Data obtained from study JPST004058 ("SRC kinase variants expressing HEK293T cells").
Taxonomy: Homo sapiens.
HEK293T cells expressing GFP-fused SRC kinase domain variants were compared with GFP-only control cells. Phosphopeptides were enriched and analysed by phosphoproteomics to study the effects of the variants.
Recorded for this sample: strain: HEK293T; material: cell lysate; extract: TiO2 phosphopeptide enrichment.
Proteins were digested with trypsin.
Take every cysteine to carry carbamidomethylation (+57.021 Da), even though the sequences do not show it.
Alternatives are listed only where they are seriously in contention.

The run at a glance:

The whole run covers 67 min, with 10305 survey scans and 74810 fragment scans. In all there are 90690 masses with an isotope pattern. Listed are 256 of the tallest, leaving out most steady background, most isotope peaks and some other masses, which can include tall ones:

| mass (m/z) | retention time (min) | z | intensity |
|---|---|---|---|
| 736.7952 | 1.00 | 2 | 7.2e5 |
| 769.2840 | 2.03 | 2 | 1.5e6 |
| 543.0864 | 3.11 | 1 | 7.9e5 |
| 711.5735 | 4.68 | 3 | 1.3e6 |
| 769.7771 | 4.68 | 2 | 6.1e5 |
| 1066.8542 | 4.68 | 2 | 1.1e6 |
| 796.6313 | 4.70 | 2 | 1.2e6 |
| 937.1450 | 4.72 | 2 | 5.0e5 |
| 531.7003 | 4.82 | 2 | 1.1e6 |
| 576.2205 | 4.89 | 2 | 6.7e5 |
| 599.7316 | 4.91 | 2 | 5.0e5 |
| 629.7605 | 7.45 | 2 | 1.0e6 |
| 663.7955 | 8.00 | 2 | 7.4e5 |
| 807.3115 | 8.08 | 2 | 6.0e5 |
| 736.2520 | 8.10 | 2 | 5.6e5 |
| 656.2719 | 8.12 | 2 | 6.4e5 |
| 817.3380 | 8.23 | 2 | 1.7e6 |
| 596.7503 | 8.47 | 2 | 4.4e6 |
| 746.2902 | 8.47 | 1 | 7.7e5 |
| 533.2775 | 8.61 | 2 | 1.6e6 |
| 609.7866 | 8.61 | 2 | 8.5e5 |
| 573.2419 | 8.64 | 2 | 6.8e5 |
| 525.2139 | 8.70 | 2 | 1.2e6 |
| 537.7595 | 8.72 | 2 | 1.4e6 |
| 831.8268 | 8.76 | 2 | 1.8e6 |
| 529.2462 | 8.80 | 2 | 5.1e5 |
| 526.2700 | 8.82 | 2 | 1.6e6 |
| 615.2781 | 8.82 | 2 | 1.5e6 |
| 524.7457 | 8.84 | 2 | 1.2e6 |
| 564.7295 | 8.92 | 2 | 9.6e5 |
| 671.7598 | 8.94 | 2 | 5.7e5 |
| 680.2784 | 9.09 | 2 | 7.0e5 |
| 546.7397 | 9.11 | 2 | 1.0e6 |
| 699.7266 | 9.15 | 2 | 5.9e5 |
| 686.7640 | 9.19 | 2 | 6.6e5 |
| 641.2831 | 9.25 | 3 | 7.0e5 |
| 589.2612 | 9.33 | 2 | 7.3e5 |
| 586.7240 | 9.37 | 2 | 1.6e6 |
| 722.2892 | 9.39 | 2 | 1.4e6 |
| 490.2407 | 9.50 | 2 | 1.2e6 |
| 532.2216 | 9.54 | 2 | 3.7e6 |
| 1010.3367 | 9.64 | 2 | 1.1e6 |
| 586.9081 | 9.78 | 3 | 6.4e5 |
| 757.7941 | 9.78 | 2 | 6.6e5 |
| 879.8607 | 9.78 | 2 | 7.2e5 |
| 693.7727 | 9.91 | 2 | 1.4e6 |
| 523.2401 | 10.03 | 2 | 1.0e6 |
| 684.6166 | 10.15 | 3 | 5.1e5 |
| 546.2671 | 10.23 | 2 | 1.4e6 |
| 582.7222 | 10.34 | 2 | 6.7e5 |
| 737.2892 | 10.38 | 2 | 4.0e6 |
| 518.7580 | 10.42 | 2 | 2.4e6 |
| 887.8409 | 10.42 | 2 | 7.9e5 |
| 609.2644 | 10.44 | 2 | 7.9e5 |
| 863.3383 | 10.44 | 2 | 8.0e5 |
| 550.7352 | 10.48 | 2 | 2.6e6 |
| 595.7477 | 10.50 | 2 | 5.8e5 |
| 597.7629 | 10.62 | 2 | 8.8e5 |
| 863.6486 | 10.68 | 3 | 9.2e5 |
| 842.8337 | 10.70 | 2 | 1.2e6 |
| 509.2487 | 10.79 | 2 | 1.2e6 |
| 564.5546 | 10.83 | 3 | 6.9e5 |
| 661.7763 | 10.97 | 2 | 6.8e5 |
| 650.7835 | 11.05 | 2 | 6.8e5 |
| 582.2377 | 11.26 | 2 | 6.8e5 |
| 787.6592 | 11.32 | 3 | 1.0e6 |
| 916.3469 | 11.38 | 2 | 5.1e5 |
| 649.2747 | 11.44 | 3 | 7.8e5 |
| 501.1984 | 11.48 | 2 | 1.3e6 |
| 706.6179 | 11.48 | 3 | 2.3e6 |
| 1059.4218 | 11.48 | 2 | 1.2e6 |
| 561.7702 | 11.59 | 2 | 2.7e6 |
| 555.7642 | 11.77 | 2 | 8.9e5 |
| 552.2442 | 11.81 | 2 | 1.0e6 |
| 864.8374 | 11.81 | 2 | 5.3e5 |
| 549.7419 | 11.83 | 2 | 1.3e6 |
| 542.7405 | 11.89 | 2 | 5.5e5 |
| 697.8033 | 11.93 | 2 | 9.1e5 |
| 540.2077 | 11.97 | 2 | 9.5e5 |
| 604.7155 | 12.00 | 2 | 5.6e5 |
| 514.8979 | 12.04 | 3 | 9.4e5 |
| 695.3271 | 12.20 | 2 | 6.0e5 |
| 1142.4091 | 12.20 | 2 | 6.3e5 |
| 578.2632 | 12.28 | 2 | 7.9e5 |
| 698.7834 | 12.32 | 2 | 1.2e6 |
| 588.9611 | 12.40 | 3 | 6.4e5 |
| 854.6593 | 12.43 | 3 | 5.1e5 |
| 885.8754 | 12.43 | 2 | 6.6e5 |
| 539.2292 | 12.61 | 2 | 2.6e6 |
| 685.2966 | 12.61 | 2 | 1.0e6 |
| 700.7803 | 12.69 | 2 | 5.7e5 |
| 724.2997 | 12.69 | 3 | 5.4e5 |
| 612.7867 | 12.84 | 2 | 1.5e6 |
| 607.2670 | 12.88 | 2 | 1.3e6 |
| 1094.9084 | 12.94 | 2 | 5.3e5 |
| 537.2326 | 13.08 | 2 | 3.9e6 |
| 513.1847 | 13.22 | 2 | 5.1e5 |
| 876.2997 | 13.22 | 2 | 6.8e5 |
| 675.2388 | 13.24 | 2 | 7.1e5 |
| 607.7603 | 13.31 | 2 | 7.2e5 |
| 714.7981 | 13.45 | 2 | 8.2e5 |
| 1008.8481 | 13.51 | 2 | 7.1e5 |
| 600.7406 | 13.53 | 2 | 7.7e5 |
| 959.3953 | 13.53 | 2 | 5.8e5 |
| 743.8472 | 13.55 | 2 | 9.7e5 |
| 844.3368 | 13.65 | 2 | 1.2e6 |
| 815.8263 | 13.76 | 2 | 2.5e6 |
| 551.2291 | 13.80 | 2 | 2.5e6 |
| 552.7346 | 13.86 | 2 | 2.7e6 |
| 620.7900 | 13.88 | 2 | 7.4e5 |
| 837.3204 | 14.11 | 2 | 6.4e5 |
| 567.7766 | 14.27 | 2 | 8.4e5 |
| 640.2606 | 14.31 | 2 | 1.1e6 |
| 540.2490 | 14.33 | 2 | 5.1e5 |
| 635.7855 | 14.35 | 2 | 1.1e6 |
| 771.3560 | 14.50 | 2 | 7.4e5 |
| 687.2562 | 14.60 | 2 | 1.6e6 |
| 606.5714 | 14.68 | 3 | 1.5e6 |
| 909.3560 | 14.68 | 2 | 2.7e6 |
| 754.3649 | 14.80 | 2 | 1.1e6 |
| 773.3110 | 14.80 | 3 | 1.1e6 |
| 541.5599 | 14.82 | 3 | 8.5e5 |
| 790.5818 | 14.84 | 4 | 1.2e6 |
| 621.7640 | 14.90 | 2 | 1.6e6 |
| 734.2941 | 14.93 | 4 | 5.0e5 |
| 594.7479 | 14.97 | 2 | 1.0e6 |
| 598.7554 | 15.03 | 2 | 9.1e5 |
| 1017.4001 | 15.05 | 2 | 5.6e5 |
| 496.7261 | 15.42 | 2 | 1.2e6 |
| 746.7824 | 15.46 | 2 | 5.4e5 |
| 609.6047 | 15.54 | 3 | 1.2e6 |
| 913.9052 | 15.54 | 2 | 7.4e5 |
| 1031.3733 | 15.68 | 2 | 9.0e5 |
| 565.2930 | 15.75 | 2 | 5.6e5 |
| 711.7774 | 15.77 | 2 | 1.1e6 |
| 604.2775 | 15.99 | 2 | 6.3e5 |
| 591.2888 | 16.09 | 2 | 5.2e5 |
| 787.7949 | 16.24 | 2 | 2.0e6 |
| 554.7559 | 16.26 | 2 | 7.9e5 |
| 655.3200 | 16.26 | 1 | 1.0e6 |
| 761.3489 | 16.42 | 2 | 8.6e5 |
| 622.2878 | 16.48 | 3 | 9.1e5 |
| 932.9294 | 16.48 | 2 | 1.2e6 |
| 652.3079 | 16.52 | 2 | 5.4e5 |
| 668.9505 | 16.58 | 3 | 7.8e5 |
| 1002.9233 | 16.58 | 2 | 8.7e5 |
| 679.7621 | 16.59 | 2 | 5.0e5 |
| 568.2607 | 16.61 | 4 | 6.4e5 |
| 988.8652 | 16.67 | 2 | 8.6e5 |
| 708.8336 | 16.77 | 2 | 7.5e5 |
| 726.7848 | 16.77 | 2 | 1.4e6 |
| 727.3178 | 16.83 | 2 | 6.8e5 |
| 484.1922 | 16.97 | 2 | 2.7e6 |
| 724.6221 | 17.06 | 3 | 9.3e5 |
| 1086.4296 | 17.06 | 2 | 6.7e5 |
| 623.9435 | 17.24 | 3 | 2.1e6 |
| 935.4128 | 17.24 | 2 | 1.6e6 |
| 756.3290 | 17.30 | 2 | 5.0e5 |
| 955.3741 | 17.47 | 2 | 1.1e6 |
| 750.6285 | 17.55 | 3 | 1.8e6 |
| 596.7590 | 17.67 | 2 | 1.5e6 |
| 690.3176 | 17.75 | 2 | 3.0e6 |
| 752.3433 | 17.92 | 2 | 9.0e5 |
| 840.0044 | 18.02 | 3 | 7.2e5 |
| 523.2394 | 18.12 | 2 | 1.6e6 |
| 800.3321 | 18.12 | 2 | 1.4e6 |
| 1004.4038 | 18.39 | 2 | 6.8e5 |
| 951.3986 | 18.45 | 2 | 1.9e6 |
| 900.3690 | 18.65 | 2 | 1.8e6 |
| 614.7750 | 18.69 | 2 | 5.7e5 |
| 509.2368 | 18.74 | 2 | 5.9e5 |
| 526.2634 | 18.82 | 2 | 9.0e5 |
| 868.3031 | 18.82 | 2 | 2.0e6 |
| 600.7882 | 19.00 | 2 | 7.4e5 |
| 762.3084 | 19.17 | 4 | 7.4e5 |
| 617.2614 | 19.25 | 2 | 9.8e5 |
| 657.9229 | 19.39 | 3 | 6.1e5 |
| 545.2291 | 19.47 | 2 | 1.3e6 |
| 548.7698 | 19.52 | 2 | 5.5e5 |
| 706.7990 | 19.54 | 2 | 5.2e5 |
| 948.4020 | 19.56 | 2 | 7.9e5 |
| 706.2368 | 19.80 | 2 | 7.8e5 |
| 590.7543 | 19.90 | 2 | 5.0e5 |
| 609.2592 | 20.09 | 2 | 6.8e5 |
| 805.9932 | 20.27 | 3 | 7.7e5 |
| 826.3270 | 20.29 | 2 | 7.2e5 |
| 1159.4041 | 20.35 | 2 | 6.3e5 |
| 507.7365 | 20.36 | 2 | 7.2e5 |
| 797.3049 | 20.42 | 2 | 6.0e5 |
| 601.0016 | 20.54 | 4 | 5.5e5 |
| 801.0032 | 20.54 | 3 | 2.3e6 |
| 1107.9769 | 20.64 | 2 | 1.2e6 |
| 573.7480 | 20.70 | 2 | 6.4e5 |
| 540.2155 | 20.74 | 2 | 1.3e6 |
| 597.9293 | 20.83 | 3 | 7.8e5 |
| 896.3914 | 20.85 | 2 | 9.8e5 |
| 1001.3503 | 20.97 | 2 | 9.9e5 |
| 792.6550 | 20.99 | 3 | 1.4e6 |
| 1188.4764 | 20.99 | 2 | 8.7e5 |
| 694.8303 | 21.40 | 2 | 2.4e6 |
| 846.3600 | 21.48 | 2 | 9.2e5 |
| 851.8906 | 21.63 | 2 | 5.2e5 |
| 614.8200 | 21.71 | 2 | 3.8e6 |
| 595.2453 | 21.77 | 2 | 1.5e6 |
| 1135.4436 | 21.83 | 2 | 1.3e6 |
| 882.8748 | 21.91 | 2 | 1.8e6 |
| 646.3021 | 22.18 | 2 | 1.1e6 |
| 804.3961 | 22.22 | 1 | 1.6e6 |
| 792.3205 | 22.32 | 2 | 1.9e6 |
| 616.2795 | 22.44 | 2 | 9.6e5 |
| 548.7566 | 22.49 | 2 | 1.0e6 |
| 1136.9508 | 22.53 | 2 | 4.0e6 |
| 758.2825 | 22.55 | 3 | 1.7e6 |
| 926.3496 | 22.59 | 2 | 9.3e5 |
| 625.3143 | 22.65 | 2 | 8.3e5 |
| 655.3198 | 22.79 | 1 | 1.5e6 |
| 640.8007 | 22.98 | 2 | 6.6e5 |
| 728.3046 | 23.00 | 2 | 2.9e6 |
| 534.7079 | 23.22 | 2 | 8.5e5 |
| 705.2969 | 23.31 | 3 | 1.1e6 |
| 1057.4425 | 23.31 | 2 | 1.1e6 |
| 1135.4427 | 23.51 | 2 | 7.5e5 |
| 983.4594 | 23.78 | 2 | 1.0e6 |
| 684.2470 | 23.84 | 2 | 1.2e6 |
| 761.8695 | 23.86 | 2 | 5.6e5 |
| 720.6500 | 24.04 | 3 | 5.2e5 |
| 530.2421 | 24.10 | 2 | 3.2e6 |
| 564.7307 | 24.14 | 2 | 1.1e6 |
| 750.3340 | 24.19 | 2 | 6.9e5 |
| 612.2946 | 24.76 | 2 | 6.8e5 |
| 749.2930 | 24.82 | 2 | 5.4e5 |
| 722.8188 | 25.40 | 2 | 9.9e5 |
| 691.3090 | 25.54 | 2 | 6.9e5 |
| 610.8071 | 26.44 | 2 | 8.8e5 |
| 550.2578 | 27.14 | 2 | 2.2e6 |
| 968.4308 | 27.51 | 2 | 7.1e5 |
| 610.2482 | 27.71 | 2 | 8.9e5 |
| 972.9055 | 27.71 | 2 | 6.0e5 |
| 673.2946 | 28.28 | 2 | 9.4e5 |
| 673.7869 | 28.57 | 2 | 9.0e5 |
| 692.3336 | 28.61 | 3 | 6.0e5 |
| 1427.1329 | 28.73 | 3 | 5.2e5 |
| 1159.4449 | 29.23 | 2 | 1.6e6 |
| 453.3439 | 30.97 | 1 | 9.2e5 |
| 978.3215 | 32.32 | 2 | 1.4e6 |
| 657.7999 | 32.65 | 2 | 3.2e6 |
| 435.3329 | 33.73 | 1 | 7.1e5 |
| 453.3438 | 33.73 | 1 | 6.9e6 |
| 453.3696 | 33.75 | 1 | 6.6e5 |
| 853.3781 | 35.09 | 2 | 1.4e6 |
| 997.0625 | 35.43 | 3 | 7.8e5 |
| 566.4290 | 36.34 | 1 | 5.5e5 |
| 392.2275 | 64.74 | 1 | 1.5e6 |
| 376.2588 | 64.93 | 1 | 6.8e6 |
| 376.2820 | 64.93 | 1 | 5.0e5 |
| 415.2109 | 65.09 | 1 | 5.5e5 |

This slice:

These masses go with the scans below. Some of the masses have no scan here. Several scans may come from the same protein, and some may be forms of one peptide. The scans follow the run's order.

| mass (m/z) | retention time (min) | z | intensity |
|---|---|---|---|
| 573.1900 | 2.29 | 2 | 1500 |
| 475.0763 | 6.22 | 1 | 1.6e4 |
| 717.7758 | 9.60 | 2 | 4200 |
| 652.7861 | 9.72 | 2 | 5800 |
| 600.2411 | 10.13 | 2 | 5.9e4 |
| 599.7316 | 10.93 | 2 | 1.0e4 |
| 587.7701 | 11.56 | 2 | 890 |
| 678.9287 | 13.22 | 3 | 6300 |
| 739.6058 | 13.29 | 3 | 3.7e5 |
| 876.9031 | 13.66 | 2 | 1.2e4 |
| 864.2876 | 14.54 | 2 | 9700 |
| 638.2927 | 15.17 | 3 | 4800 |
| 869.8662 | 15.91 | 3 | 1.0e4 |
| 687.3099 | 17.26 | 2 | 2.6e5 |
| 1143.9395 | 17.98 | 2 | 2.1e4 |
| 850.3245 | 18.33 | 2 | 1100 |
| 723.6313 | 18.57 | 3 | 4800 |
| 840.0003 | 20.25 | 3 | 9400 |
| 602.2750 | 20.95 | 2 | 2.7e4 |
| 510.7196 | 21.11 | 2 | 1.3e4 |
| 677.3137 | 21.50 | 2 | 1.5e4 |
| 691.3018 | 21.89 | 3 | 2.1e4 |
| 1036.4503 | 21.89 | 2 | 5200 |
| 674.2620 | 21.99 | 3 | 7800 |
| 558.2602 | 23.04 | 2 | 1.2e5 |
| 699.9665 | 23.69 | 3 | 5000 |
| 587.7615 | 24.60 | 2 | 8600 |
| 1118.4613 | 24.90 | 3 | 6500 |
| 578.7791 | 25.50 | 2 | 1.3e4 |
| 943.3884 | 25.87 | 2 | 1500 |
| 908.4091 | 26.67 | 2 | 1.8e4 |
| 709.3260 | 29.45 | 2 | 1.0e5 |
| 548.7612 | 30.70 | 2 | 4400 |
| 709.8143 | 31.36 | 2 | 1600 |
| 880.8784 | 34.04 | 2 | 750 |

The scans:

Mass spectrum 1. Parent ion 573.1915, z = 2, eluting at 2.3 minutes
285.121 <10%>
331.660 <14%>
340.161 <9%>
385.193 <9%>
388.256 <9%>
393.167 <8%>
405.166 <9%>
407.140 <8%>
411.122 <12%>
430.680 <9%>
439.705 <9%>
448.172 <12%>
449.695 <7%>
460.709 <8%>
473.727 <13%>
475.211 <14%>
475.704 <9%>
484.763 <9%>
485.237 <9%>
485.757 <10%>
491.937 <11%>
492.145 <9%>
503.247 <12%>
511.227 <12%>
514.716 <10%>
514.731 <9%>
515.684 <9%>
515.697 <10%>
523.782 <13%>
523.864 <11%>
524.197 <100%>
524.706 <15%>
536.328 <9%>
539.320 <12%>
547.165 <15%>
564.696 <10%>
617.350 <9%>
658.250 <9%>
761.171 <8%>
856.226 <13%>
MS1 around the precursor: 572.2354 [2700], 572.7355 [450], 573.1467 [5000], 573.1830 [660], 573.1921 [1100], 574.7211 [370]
Proposed peptides:
- SRSS[Phospho]Y[Phospho]DDR, probability 20%
- SRS[Phospho]SY[Phospho]DDR, probability 20%
- S[Phospho]RSSY[Phospho]DDR, probability 15%
- S[Phospho]RSS[Phospho]YDDR, probability 10%
These differ only in where the modification sits.
Fragment assignments, assuming the first: 405.17 (y3), 524.20 (prec-H3PO4++), 856.23 (b6)

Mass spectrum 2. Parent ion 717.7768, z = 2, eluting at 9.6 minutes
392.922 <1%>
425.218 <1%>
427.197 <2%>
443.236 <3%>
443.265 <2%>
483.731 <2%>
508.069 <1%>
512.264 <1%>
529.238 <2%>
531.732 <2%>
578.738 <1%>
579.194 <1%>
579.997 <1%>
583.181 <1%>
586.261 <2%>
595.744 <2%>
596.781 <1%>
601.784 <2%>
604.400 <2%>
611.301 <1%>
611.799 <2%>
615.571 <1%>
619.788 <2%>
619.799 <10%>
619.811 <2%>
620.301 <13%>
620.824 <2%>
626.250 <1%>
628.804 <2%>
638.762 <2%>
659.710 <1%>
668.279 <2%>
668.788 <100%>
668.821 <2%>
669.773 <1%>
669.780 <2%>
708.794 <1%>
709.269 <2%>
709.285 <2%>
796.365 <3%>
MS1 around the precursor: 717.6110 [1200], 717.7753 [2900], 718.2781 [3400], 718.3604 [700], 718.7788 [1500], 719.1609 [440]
Proposed peptides:
- IS[Phospho]GEDRSS[Phospho]PGNR, probability 40%
- ISGEDRS[Phospho]S[Phospho]PGNR, probability 15%
These differ only in where the modification sits.
Fragment assignments, assuming the first: 443.24 (y4), 512.26 (y5-H3PO4), 668.79 (prec-H3PO4++), 709.27 (prec-NH3++)

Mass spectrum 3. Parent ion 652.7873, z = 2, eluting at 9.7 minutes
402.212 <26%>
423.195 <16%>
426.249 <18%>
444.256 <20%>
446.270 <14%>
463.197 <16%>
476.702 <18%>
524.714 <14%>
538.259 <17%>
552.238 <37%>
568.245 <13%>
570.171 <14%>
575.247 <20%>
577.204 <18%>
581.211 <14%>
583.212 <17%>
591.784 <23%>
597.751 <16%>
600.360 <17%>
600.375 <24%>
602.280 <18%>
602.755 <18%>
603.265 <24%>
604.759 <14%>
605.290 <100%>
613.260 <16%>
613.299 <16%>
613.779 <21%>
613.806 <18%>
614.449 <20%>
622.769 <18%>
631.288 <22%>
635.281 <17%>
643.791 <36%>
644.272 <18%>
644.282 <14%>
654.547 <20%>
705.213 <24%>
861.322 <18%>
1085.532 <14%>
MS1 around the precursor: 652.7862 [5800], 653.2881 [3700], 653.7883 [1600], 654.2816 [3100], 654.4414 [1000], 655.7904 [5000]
Proposed peptides:
- TTGY[Phospho]SDRPTAR, probability 30%
- TTGYS[Phospho]DRPTAR, probability 20%
- T[Phospho]TGYSDRPTAR, probability 5%
These differ only in where the modification sits.
Fragment assignments, assuming the first: 426.25 (y4-H2O), 444.26 (y4), 600.36 (y5), 643.79 (prec-H2O++), 644.27 (prec-NH3++), 705.21 (b6), 861.32 (b7)

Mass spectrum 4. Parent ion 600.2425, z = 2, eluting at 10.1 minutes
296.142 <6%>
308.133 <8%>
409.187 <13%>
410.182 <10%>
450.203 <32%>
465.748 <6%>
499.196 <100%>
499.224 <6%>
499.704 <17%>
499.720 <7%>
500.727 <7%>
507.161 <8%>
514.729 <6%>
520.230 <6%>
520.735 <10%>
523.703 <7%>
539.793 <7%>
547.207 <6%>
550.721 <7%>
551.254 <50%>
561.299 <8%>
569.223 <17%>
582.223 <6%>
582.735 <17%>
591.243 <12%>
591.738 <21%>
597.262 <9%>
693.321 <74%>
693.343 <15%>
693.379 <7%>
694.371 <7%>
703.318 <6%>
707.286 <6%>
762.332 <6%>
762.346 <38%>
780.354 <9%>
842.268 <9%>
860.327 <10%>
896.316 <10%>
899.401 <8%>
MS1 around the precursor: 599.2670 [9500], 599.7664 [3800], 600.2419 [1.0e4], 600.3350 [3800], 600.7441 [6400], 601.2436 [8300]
Proposed peptides:
- TTHS[Phospho]PYEER, probability 99%
Fragment assignments: 409.19 (b4-H3PO4), 450.20 (y7-H3PO4++), 499.20 (y7++), 500.73 (y8-H3PO4++), 507.16 (b4), 551.25 (prec-H3PO4++), 591.24 (prec-H2O++), 591.74 (prec-NH3++), 693.32 (y5), 762.35 (y6-H3PO4), 860.33 (y6), 896.32 (b7), 899.40 (y7-H3PO4)

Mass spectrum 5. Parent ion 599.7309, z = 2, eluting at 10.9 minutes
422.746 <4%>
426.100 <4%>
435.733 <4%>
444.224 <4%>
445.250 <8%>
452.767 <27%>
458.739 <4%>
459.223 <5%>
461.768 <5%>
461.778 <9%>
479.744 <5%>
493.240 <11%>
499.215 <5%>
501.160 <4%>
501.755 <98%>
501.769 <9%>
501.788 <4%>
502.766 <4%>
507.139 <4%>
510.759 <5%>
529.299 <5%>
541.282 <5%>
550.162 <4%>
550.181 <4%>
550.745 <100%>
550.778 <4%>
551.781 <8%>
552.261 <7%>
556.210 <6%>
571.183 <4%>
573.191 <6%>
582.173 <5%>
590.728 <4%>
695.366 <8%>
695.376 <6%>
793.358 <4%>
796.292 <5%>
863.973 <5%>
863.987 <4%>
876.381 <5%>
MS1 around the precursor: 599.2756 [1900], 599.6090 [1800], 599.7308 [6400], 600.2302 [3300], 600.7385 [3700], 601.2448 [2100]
Proposed peptides:
- SHT[Phospho]PS[Phospho]PTSPK, probability 45%
- S[Phospho]HTPS[Phospho]PTSPK, probability 30%
- S[Phospho]HT[Phospho]PSPTSPK, probability 10%
These differ only in where the modification sits.
Fragment assignments, assuming the first: 529.30 (y5), 550.75 (prec-H3PO4++), 556.21 (y9++), 590.73 (prec-H2O++), 695.38 (y7-H3PO4), 793.36 (y7), 876.38 (y8-H3PO4)

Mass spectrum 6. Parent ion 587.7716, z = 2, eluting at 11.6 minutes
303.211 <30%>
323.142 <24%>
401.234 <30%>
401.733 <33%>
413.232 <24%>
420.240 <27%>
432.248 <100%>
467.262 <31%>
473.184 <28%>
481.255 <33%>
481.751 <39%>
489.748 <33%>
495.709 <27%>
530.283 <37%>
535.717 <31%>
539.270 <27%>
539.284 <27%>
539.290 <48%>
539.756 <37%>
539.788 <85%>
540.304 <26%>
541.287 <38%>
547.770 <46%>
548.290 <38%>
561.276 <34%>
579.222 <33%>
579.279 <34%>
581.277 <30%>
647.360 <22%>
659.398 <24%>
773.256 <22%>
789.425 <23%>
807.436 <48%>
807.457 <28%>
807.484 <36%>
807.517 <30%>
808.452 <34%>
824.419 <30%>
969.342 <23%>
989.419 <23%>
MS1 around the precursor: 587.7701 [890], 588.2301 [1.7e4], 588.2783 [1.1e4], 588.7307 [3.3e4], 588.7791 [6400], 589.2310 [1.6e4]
Proposed peptides:
- GKDSLY[Phospho]AQGR, probability 40%
- GKDS[Phospho]LYAQGR, probability 20%
These differ only in where the modification sits.
Fragment assignments, assuming the first: 989.42 (y8)

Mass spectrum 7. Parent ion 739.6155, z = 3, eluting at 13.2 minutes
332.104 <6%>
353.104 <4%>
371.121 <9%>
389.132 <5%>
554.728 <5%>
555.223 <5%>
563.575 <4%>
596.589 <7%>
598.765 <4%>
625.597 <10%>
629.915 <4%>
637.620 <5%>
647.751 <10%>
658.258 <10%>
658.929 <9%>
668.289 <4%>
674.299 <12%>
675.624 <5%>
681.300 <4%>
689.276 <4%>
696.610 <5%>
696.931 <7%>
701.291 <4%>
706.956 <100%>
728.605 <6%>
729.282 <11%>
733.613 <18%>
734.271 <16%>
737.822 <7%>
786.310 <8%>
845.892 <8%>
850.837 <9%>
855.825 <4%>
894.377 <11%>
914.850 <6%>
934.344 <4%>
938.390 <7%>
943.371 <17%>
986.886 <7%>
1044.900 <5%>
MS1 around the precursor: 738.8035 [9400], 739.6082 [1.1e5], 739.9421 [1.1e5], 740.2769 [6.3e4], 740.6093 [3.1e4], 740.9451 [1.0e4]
Proposed peptides:
- [Acetyl]-SDSGEQNYGERESRS[Phospho]AS[Phospho]R, probability 30%
- [Acetyl]-SDSGEQNYGERES[Phospho]RS[Phospho]ASR, probability 30%
- [Acetyl]-SDSGEQNYGERES[Phospho]RSAS[Phospho]R, probability 30%
These differ only in where the modification sits.
Fragment assignments, assuming the first: 332.10 (b3), 371.12 (b4-H2O), 389.13 (b4), 554.73 (y8++), 598.77 (y10-H3PO4++), 647.75 (y10++), 658.26 (y16+++), 689.28 (b12-NH3++), 706.96 (prec-H3PO4+++), 729.28 (y11++), 733.61 (prec-H2O+++), 786.31 (y12++), 894.38 (y15-H3PO4++), 914.85 (y14++), 934.34 (y15-H2O++), 943.37 (y15++), 986.89 (y16++)

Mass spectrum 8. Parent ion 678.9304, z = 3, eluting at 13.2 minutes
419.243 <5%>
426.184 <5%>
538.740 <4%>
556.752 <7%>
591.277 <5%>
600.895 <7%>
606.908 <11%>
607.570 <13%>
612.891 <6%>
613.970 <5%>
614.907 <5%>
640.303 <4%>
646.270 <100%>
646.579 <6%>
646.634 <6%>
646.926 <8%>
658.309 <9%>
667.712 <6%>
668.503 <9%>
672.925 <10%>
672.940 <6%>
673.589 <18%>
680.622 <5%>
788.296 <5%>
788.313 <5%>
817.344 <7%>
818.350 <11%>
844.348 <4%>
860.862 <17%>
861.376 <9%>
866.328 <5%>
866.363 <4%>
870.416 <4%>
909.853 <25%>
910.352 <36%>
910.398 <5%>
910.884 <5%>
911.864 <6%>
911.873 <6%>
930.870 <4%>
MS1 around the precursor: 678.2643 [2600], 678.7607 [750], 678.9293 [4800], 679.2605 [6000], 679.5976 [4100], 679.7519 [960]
Proposed peptides:
- SESGTDLREHS[Phospho]PS[Phospho]ESEK, probability 45%
- SESGTDLREHS[Phospho]PSES[Phospho]EK, probability 40%
These differ only in where the modification sits.
Fragment assignments, assuming the first: 556.75 (b10++), 606.91 (y15+++), 646.27 (prec-H3PO4+++), 658.31 (y6-H3PO4), 672.93 (prec-H2O+++), 817.34 (y14-H3PO4++), 860.86 (y15-H3PO4++), 866.33 (y14++), 909.85 (y15++), 910.35 (y15++ isotope)

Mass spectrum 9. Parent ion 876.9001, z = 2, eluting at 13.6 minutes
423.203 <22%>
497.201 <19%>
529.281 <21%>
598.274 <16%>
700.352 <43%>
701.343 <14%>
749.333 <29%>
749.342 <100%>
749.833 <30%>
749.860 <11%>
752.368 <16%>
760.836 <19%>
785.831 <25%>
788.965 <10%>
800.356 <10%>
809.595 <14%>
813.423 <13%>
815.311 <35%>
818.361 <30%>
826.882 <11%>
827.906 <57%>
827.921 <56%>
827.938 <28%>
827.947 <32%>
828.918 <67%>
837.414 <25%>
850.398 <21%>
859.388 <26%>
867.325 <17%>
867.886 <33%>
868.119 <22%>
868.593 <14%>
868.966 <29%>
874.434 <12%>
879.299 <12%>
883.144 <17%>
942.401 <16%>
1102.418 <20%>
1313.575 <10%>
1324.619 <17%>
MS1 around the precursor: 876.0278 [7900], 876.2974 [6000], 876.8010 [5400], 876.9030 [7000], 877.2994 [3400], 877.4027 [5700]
Proposed peptides:
- GPTPSGTNVGSSGRS[Phospho]PSK, probability 55%
- GPTPSGTNVGSS[Phospho]GRSPSK, probability 10%
- GPTPSGTNVGSSGRSPS[Phospho]K, probability 10%
These differ only in where the modification sits.
Fragment assignments, assuming the first: 529.28 (y11-H3PO4++), 598.27 (b7), 700.35 (y15-H3PO4++), 749.34 (y15++), 827.91 (prec-H3PO4++), 850.40 (b10-H2O), 867.89 (prec-H2O++), 942.40 (y9), 1313.58 (y13), 1324.62 (b15-H3PO4)

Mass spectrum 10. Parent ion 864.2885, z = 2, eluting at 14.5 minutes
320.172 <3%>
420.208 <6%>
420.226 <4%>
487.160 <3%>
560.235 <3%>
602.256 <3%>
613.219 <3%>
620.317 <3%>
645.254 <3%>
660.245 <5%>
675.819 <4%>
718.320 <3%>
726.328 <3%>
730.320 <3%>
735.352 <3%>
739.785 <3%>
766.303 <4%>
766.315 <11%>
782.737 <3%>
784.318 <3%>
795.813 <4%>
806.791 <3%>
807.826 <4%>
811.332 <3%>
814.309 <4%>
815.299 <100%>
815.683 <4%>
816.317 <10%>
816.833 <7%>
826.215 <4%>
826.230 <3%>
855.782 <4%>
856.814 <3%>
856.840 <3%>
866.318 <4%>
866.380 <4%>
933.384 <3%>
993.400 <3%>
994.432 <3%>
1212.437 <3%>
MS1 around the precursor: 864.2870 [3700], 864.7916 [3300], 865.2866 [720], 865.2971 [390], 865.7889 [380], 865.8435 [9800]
Proposed peptides: no peptide assigned

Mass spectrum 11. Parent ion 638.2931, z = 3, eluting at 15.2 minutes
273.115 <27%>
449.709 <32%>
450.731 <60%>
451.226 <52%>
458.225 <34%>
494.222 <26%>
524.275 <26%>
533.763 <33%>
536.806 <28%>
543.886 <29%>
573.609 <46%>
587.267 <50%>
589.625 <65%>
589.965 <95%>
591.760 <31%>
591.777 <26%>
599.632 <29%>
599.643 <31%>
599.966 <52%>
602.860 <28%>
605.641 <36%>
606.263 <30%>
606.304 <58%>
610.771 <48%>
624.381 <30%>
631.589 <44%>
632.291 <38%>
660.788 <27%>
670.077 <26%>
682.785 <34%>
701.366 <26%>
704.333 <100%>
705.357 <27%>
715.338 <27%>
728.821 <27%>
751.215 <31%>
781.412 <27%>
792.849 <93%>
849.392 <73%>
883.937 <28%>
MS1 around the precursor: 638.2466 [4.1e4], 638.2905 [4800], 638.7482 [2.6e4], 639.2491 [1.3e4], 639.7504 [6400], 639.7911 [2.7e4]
Proposed peptides:
- SQLGAHHTT[Phospho]PVGDGAAGTR, probability 55%
- SQLGAHHT[Phospho]TPVGDGAAGTR, probability 30%
These differ only in where the modification sits.
Fragment assignments, assuming the first: 450.73 (y10++), 458.23 (b9-H3PO4++), 591.76 (y12++), 605.64 (prec-H3PO4+++), 632.29 (prec-H2O+++), 682.79 (b13-NH3++), 704.33 (y8), 728.82 (y14++), 792.85 (y16++), 849.39 (y17++)

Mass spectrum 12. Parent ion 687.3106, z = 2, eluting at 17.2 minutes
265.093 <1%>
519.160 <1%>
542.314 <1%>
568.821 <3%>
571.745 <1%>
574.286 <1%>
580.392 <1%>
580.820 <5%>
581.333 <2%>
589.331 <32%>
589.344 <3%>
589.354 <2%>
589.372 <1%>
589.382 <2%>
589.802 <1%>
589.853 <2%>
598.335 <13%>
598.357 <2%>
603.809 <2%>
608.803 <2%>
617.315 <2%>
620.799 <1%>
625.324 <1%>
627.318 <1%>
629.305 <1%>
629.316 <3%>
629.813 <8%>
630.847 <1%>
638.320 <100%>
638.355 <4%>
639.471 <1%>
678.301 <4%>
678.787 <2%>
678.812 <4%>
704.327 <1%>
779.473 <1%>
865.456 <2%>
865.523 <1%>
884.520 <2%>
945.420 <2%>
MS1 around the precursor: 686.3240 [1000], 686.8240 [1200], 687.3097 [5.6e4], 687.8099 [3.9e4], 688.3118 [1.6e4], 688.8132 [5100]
Proposed peptides: not identified

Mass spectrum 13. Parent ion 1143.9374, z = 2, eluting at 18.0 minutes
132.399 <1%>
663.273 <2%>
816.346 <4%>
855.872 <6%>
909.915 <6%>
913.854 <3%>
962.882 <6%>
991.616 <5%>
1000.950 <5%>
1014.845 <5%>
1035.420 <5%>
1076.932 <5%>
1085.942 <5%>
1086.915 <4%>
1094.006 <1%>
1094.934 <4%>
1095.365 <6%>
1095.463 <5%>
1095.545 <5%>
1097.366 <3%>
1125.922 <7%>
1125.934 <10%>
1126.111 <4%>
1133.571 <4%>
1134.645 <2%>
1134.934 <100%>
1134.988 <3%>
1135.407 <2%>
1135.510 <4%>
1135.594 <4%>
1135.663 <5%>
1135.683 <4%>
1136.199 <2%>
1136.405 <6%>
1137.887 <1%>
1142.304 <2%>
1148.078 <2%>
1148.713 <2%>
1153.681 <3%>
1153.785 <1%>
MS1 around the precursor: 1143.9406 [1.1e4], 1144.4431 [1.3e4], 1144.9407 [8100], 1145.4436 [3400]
Proposed peptides: no peptide assigned

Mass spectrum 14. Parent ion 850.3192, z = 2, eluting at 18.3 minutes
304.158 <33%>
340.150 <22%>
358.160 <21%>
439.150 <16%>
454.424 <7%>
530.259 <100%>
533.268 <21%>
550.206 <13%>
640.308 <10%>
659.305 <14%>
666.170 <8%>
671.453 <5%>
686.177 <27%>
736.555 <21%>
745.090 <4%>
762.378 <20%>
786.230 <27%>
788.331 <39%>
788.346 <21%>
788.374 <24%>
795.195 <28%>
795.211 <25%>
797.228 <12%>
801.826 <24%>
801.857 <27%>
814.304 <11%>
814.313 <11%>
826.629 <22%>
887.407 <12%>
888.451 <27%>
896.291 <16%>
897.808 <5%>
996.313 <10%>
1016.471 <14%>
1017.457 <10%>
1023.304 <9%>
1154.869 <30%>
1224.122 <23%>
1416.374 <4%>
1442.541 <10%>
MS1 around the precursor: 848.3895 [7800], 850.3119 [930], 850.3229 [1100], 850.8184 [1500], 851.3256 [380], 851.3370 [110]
Proposed peptides:
- EES[Phospho]EEEVEEPEER, probability 99%
Fragment assignments: 304.16 (y2), 340.15 (int. EEV-H2O), 358.16 (int. EEV), 530.26 (y4), 659.31 (y5), 666.17 (b5-H2O), 788.35 (y6), 795.21 (b6-H2O), 814.31 (b7-H3PO4), 887.41 (y7), 1016.47 (y8), 1023.30 (b8-H2O)

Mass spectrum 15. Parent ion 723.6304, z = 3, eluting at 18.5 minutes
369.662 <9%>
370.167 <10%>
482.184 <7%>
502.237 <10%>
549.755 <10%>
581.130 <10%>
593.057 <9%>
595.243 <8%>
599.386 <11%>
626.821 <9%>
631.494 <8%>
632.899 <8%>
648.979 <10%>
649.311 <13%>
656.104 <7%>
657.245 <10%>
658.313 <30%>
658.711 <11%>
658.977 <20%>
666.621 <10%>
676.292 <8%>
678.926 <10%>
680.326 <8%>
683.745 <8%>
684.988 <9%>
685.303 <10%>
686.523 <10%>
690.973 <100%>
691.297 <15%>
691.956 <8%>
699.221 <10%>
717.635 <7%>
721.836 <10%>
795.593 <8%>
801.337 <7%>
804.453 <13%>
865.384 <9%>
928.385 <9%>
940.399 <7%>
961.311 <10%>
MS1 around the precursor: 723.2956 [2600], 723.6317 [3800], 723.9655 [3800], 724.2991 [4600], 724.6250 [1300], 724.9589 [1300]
Proposed peptides:
- TGS[Phospho]RPSS[Phospho]HGGGGPAAAEEEVR, probability 15%
- TGSRPS[Phospho]S[Phospho]HGGGGPAAAEEEVR, probability 15%
- TGS[Phospho]RPS[Phospho]SHGGGGPAAAEEEVR, probability 10%
- T[Phospho]GSRPSS[Phospho]HGGGGPAAAEEEVR, probability 10%
These differ only in where the modification sits.
Fragment assignments, assuming the first: 482.18 (b4), 683.75 (b14++), 690.97 (prec-H3PO4+++), 717.64 (prec-H2O+++)

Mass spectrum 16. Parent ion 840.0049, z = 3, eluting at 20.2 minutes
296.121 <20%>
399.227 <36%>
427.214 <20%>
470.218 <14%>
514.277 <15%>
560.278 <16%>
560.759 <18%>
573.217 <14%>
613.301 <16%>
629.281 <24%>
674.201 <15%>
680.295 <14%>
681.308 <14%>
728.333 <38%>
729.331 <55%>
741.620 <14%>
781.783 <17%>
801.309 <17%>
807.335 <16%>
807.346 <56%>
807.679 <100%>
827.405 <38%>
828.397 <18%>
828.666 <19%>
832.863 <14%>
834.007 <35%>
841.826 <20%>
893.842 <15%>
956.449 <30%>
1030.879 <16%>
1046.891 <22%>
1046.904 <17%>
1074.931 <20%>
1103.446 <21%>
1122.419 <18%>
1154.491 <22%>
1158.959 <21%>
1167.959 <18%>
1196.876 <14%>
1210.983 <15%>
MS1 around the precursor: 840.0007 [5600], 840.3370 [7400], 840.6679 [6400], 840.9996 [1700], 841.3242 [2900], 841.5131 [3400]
Proposed peptides:
- PSEISDSQGSDS[Phospho]EYEVDSNHQK, probability 45%
- PSEISDSQGS[Phospho]DSEYEVDSNHQK, probability 15%
- PSEISDS[Phospho]QGSDSEYEVDSNHQK, probability 15%
- PSEISDSQGSDSEY[Phospho]EVDSNHQK, probability 10%
These differ only in where the modification sits.
Fragment assignments, assuming the first: 296.12 (b3-H2O), 399.23 (a4), 427.21 (b4), 470.22 (y8-NH3++), 613.30 (y5), 629.28 (b6), 728.33 (y6), 807.35 (prec-H3PO4+++), 807.68 (prec-H3PO4+++ isotope), 827.41 (y7), 834.01 (prec-H2O+++), 956.45 (y8), 1103.45 (b11), 1122.42 (b20++), 1158.96 (y20-NH3++), 1210.98 (y21++)

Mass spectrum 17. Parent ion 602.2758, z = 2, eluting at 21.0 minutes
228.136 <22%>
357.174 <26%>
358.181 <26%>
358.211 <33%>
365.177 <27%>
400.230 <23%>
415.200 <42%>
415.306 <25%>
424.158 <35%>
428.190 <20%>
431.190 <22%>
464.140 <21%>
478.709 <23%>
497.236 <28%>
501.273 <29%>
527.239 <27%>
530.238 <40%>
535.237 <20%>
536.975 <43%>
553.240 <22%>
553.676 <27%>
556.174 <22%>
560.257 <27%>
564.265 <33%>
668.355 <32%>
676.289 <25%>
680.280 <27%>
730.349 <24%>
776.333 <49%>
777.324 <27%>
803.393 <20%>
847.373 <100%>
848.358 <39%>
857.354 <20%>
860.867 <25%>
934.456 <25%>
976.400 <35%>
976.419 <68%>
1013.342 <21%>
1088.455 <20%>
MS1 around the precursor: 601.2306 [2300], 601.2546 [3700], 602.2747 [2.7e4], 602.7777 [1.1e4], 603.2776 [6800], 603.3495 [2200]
Proposed peptides:
- NLEATY[Phospho]GTVR, probability 85%
Fragment assignments: 228.14 (b2), 357.17 (b3), 358.21 (y3-NH3), 776.33 (y6), 847.37 (y7), 976.42 (y8)

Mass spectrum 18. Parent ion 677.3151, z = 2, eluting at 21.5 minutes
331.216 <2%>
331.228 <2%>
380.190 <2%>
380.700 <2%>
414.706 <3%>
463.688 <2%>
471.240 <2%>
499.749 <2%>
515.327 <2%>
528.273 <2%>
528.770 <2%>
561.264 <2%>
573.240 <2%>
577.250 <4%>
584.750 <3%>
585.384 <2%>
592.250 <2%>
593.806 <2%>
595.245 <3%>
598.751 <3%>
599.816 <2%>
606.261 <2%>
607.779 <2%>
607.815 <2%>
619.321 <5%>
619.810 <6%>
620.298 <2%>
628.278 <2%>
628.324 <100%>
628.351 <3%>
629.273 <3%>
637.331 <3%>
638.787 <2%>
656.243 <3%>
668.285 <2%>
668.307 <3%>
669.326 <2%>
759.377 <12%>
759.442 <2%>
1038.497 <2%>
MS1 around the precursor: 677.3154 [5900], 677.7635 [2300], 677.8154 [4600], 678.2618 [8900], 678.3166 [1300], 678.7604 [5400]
Proposed peptides:
- SLGGIS[Phospho]PSEDRR, probability 70%
Fragment assignments: 331.22 (y2), 380.19 (y6++), 414.71 (y7-H3PO4++), 463.69 (y7++), 471.24 (y8-H3PO4++), 499.75 (y9-H3PO4++), 577.25 (y10++), 595.25 (b6), 628.32 (prec-H3PO4++), 668.31 (prec-H2O++), 759.38 (y6)

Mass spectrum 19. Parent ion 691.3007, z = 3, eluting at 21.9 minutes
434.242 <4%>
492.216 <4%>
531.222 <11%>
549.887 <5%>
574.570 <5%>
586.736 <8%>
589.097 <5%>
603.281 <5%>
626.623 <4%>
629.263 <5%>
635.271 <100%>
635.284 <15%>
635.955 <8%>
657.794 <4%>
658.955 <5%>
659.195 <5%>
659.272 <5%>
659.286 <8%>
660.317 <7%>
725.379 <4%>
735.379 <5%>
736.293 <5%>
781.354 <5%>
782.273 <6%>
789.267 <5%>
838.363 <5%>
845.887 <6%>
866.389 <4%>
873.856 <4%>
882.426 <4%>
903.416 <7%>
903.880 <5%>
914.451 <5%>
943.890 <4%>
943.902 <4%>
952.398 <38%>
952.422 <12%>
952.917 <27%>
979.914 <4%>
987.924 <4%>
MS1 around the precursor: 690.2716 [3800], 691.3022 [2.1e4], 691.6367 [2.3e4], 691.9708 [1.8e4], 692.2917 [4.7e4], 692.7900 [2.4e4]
Proposed peptides:
- PAPEASSLEEPHS[Phospho]PETGEK, probability 85%
Fragment assignments: 531.22 (y9++), 586.74 (y10-H2O++), 635.27 (y17+++), 658.96 (y18+++), 659.29 (y18+++ isotope), 660.32 (y6), 882.43 (b9), 903.42 (y17-H3PO4++), 903.88 (y16++), 943.89 (y17-NH3++), 952.40 (y17++), 987.92 (y18++)

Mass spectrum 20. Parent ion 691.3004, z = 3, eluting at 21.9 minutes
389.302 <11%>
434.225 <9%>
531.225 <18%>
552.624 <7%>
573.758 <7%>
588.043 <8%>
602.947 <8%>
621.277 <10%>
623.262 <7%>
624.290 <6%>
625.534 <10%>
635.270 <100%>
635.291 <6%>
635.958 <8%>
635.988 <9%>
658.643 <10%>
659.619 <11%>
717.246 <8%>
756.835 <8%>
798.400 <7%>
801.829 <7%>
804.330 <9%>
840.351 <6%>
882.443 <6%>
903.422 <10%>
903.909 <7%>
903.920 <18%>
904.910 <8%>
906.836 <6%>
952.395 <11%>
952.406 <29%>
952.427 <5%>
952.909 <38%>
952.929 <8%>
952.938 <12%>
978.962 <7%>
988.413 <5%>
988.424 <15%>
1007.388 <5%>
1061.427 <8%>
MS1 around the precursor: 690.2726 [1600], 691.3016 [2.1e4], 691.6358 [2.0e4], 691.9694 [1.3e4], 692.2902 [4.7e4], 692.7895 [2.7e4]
Same precursor as scan 19 and at about the same time. The peaks in common include scan 19's y9++, y17++ and y17+++.
Proposed peptides:
- PAPEASSLEEPHS[Phospho]PETGEK, probability 50%
Fragment assignments: 434.23 (y4), 531.23 (y9++), 635.27 (y17+++), 658.64 (prec-H3PO4+++), 903.42 (y17-H3PO4++), 903.92 (y17-H3PO4++ isotope), 952.41 (y17++), 952.91 (y17++ isotope), 1061.43 (y9)

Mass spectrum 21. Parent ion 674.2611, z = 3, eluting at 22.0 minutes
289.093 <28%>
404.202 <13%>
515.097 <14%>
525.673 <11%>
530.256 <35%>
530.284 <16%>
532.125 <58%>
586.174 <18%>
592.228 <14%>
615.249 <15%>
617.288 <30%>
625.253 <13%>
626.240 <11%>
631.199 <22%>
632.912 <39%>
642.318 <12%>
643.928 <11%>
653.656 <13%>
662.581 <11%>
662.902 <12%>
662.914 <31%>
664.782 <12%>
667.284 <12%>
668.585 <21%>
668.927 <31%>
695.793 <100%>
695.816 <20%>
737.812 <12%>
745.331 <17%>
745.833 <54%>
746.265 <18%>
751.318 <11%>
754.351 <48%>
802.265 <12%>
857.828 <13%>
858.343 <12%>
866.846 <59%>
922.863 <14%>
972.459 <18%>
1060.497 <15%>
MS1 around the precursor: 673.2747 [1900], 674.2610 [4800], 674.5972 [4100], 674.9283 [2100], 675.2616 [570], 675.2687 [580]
Proposed peptides:
- CQY[Phospho]VGNCSFAHSPEER, probability 99%
Fragment assignments: 289.09 (b2), 515.10 (b3-NH3), 530.26 (y4), 532.13 (b3), 617.29 (y5), 631.20 (b4), 667.28 (y11++), 668.59 (prec-NH3+++), 695.79 (y12++), 745.33 (y13++), 746.27 (b12++), 754.35 (y6), 802.27 (b6), 857.83 (y14-H2O++), 858.34 (y14-NH3++), 866.85 (y14++), 972.46 (y8)

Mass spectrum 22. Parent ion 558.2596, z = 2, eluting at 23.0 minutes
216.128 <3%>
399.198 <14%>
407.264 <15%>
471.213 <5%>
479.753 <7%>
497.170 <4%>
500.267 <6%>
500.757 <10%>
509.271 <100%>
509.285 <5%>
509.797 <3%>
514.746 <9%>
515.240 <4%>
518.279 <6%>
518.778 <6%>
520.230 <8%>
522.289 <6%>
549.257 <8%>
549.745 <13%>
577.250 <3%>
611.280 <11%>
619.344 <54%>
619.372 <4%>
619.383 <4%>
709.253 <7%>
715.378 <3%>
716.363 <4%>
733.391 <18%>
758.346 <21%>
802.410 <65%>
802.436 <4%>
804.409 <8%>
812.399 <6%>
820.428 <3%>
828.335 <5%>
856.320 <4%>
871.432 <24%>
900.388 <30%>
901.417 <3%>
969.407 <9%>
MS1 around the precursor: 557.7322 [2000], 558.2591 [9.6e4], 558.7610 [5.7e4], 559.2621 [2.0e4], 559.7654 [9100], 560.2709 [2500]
Proposed peptides:
- SKS[Phospho]NPDFLK, probability 99%
Fragment assignments: 399.20 (b4-H3PO4), 407.26 (y3), 497.17 (b4), 509.27 (prec-H3PO4++), 514.75 (y8++), 522.29 (y4), 549.26 (prec-H2O++), 549.75 (prec-NH3++), 611.28 (b6-H3PO4), 619.34 (y5), 709.25 (b6), 715.38 (y6-H2O), 716.36 (y6-NH3), 733.39 (y6), 758.35 (b7-H3PO4), 802.41 (y7-H3PO4), 856.32 (b7), 871.43 (b8-H3PO4), 900.39 (y7), 969.41 (b8)

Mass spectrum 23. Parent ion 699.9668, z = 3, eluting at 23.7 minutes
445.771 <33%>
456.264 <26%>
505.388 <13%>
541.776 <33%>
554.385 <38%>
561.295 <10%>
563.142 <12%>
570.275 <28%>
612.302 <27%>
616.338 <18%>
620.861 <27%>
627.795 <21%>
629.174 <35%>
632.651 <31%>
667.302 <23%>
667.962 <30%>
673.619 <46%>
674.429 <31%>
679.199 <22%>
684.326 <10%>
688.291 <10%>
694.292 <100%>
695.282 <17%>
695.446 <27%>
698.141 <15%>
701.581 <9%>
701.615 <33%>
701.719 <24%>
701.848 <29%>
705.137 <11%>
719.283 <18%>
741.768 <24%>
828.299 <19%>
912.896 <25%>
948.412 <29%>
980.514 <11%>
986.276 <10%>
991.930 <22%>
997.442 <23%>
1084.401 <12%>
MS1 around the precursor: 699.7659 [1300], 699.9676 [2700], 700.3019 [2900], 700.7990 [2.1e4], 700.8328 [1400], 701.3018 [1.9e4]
Proposed peptides:
- DSAY[Phospho]QSITHY[Phospho]RPVSASR, probability 55%
- DSAY[Phospho]QS[Phospho]ITHYRPVSASR, probability 20%
These differ only in where the modification sits.
Fragment assignments, assuming the first: 616.34 (y6), 667.30 (prec-H3PO4+++), 694.29 (prec-NH3+++), 741.77 (b11++), 912.90 (y14++), 948.41 (y15++), 991.93 (y16++), 997.44 (y8-H2O)

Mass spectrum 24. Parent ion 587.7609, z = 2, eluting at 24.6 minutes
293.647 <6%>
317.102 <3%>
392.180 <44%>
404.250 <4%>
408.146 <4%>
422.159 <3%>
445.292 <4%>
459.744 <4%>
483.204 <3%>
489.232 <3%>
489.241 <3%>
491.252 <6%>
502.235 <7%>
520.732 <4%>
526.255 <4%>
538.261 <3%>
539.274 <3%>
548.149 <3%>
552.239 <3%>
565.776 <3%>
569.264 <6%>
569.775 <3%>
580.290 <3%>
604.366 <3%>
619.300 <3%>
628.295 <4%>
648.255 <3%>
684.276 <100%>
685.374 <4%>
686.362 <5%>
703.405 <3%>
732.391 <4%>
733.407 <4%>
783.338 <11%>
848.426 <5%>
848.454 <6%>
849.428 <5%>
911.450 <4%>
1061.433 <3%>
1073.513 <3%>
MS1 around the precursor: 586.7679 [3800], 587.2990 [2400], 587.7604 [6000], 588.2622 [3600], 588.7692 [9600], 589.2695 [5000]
Proposed peptides:
- LDYVPS[Phospho]SASR, probability 35%
- LDYVPSSAS[Phospho]R, probability 35%
- LDYVPSS[Phospho]ASR, probability 30%
These differ only in where the modification sits.
Fragment assignments, assuming the first: 293.65 (y6-H3PO4++), 392.18 (b3), 489.24 (y5-H3PO4), 491.25 (b4), 684.28 (y6), 685.37 (y7-H3PO4), 783.34 (y7), 848.43 (y8-H3PO4), 849.43 (y8-H3PO4 isotope), 1061.43 (y9)

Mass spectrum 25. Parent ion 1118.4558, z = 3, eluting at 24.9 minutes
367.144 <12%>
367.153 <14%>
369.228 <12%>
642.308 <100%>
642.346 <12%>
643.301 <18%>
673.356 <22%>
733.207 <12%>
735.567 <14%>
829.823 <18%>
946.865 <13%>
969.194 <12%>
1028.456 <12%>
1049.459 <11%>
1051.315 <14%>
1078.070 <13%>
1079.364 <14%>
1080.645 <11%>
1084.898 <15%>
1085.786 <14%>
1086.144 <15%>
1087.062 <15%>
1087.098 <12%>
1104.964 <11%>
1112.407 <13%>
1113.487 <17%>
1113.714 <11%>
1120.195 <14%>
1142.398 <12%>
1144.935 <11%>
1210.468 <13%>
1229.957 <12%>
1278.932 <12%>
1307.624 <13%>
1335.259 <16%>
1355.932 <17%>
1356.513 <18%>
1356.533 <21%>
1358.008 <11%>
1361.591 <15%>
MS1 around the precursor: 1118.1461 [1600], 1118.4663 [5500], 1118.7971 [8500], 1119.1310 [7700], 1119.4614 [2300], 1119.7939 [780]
Proposed peptides:
- ITETGAVKPTGECS[Phospho]GEQS[Phospho]PDTNYEPPGEDK, probability 15%
- IT[Phospho]ETGAVKPTGECSGEQS[Phospho]PDTNYEPPGEDK, probability 15%
- ITET[Phospho]GAVKPTGECSGEQS[Phospho]PDTNYEPPGEDK, probability 15%
- ITETGAVKPT[Phospho]GECSGEQS[Phospho]PDTNYEPPGEDK, probability 5%
These differ only in where the modification sits.
Fragment assignments, assuming the first: 642.31 (y6), 1085.79 (prec-H3PO4+++), 1144.94 (b21-NH3++), 1210.47 (b22++), 1356.53 (b24++), 1361.59 (y12)

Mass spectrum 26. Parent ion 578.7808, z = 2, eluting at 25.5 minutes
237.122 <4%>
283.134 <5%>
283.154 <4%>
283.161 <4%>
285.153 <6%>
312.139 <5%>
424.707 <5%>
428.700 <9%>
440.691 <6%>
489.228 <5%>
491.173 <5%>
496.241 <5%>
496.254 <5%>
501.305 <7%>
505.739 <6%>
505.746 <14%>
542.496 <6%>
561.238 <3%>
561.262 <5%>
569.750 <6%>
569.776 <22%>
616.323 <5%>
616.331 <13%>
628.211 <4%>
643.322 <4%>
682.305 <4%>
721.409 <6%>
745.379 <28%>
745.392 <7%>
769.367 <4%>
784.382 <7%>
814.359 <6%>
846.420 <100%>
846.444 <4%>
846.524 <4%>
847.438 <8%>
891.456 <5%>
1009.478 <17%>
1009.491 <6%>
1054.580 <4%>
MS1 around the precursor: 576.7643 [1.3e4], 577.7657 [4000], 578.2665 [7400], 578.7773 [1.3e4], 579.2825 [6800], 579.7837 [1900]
Proposed peptides:
- FYTEDSPGLK, probability 99%
Fragment assignments: 496.24 (y9-H2O++), 501.31 (y5), 569.78 (prec-H2O++), 616.33 (y6), 745.38 (y7), 846.42 (y8), 1009.48 (y9)

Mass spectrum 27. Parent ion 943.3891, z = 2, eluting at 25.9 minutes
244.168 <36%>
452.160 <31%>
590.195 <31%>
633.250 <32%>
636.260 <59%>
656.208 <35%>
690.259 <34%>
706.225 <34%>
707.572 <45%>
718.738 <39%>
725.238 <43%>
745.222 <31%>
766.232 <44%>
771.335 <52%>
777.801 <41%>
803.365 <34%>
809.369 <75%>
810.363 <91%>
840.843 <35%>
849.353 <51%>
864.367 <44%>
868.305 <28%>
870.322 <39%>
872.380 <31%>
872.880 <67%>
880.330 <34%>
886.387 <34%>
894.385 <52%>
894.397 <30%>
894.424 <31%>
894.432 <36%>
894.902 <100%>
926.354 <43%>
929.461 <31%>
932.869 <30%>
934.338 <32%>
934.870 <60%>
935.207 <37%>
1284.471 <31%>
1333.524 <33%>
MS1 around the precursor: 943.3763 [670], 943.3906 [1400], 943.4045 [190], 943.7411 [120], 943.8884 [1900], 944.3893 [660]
Proposed peptides: no confident match

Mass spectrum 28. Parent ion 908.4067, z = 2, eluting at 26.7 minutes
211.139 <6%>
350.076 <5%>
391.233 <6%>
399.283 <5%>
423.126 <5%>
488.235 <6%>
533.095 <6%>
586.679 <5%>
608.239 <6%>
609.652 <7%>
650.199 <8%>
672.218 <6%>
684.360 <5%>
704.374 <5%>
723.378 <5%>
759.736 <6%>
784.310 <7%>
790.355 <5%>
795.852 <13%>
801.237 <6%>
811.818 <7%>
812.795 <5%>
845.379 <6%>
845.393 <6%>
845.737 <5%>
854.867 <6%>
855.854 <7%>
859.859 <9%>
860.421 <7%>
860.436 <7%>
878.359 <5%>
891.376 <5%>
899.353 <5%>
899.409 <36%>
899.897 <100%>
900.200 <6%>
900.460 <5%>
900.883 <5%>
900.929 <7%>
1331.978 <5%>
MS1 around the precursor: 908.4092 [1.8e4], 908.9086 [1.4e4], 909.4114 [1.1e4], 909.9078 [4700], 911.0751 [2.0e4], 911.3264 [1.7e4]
Proposed peptides: not identified

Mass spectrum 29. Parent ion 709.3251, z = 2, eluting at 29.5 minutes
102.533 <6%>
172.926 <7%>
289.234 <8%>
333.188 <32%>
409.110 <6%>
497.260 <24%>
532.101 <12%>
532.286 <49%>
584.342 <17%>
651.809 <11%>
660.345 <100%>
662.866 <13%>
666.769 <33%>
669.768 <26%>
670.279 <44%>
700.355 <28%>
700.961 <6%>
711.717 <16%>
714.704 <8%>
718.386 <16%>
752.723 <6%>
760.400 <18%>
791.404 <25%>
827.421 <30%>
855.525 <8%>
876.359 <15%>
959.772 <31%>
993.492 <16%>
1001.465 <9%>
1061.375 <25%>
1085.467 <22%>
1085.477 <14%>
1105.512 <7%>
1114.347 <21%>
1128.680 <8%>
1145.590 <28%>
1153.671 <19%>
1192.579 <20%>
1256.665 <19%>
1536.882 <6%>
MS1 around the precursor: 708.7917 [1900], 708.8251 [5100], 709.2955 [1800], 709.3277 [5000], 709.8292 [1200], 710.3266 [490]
Proposed peptides: not identified

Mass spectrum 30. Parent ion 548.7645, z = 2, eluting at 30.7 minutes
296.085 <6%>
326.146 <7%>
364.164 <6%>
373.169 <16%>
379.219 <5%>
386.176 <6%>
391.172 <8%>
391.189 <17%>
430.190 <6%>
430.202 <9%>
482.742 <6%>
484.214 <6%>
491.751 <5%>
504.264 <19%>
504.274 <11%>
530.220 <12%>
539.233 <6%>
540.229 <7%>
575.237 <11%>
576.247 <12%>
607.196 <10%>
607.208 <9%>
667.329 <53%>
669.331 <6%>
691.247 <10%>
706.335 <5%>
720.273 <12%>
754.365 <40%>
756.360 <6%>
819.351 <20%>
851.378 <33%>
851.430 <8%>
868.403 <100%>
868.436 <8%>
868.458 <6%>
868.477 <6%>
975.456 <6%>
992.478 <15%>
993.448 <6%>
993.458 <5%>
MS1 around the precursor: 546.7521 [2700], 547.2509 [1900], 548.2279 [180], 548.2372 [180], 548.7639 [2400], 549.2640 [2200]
Proposed peptides:
- DLNSYLEDK, probability 99%
Fragment assignments: 373.17 (y3-H2O), 391.19 (y3), 430.19 (b4), 482.74 (y8-NH3++), 504.26 (y4), 575.24 (b5-H2O), 667.33 (y5), 706.34 (b6), 754.37 (y6), 851.38 (y7-NH3), 868.40 (y7)

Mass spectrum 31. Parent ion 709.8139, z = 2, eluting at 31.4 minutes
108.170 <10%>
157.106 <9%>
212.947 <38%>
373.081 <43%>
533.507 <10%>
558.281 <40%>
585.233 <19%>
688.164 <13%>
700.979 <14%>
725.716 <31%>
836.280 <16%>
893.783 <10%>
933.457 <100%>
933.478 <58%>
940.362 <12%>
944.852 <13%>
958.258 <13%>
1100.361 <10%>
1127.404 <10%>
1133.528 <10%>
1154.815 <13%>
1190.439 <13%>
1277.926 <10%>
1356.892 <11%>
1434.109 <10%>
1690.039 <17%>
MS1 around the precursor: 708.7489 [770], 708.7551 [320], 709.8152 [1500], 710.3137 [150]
Proposed peptides:
- Y[Phospho]ELVTELNDSR, probability 90%
Fragment assignments: 373.08 (b2), 585.23 (b4), 933.46 (y8)

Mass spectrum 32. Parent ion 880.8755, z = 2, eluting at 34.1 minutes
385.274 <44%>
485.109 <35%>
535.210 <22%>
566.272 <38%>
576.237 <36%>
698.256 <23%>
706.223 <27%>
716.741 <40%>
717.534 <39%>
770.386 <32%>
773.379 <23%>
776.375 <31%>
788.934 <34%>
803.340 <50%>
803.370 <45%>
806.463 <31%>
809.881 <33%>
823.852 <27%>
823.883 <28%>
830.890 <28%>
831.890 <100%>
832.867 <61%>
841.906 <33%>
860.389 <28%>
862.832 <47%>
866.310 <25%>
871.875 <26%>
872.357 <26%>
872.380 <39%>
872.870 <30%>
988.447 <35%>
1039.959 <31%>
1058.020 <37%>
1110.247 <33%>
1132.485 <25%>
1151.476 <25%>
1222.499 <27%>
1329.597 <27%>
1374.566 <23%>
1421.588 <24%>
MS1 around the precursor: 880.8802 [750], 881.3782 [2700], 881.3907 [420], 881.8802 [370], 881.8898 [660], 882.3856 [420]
Proposed peptides:
- DCRS[Phospho]PGLLDT[Phospho]TPIR, probability 35%
- DCRS[Phospho]PGLLDTT[Phospho]PIR, probability 20%
These differ only in where the modification sits.
Fragment assignments, assuming the first: 831.89 (prec-H3PO4++), 866.31 (b7), 871.88 (prec-H2O++), 872.36 (prec-NH3++), 872.38 (prec-H2O++ isotope), 1329.60 (y11)

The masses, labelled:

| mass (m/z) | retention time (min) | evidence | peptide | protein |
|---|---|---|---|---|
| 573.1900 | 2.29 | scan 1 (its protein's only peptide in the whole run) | SRSS[Phospho]Y[Phospho]DDR (only a guess) | CLK2, if the peptide is right (rests on one peptide) |
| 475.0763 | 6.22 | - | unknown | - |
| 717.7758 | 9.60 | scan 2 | IS[Phospho]GEDRSS[Phospho]PGNR (only a guess) | GABPA, if the peptide is right |
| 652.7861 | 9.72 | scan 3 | TTGY[Phospho]SDRPTAR (only a guess) | ARFGAP3, if the peptide is right |
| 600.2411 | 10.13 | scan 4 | TTHS[Phospho]PYEER | RBM15B |
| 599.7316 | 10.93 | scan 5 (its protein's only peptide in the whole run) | SHT[Phospho]PS[Phospho]PTSPK (only a guess) | CAP2, if the peptide is right (rests on one peptide) |
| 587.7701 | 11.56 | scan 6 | GKDSLY[Phospho]AQGR (only a guess) | RPL36AL, if the peptide is right |
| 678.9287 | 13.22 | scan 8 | SESGTDLREHS[Phospho]PS[Phospho]ESEK (site uncertain) | NFX1 |
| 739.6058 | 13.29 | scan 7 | [Acetyl]-SDSGEQNYGERESRS[Phospho]AS[Phospho]R (site uncertain) | TRA2B |
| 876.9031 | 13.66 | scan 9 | GPTPSGTNVGSSGRS[Phospho]PSK (uncertain) | SEC61B, if the peptide is right |
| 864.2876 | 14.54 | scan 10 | unknown | - |
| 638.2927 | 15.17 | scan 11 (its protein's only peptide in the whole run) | SQLGAHHTT[Phospho]PVGDGAAGTR (site uncertain) | TMEM41B (rests on one peptide) |
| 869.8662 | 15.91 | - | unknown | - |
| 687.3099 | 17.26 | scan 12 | unknown | - |
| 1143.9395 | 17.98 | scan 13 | unknown | - |
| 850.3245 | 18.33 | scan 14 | EES[Phospho]EEEVEEPEER | G3BP1 |
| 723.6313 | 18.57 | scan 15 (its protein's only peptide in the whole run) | TGS[Phospho]RPSS[Phospho]HGGGGPAAAEEEVR (only a guess) | DGAT1, if the peptide is right (rests on one peptide) |
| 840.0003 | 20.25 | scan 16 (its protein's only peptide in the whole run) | PSEISDSQGSDS[Phospho]EYEVDSNHQK (site uncertain) | SDK2 (rests on one peptide) |
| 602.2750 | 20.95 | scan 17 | NLEATY[Phospho]GTVR | ANKRD26 |
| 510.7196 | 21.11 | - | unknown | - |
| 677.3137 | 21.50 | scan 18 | SLGGIS[Phospho]PSEDRR (uncertain) | MYO9A, if the peptide is right |
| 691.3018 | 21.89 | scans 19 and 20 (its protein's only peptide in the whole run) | PAPEASSLEEPHS[Phospho]PETGEK | AMER1 (rests on one peptide) |
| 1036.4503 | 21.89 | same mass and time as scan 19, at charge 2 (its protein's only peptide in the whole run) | PAPEASSLEEPHS[Phospho]PETGEK | AMER1 (rests on one peptide) |
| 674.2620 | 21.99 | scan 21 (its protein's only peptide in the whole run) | CQY[Phospho]VGNCSFAHSPEER | ZC3H7A (or a close relative) (rests on one peptide) |
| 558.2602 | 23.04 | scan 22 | SKS[Phospho]NPDFLK | MPRIP |
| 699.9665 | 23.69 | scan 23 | DSAY[Phospho]QSITHY[Phospho]RPVSASR (uncertain) | EMD, if the peptide is right |
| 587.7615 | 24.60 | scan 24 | LDYVPS[Phospho]SASR (site uncertain) | FAM83H |
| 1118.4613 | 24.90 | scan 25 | ITETGAVKPTGECS[Phospho]GEQS[Phospho]PDTNYEPPGEDK (only a guess) | CENPF, if the peptide is right |
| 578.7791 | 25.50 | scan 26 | FYTEDSPGLK | SEC61B |
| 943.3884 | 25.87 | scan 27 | unknown | - |
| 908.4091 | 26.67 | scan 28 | unknown | - |
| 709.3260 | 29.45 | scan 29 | unknown | - |
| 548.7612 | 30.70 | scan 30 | DLNSYLEDK | EEF1E1 |
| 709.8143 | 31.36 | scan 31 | Y[Phospho]ELVTELNDSR | CENPF |
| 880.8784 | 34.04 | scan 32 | DCRS[Phospho]PGLLDT[Phospho]TPIR (only a guess) | SLX4, if the peptide is right |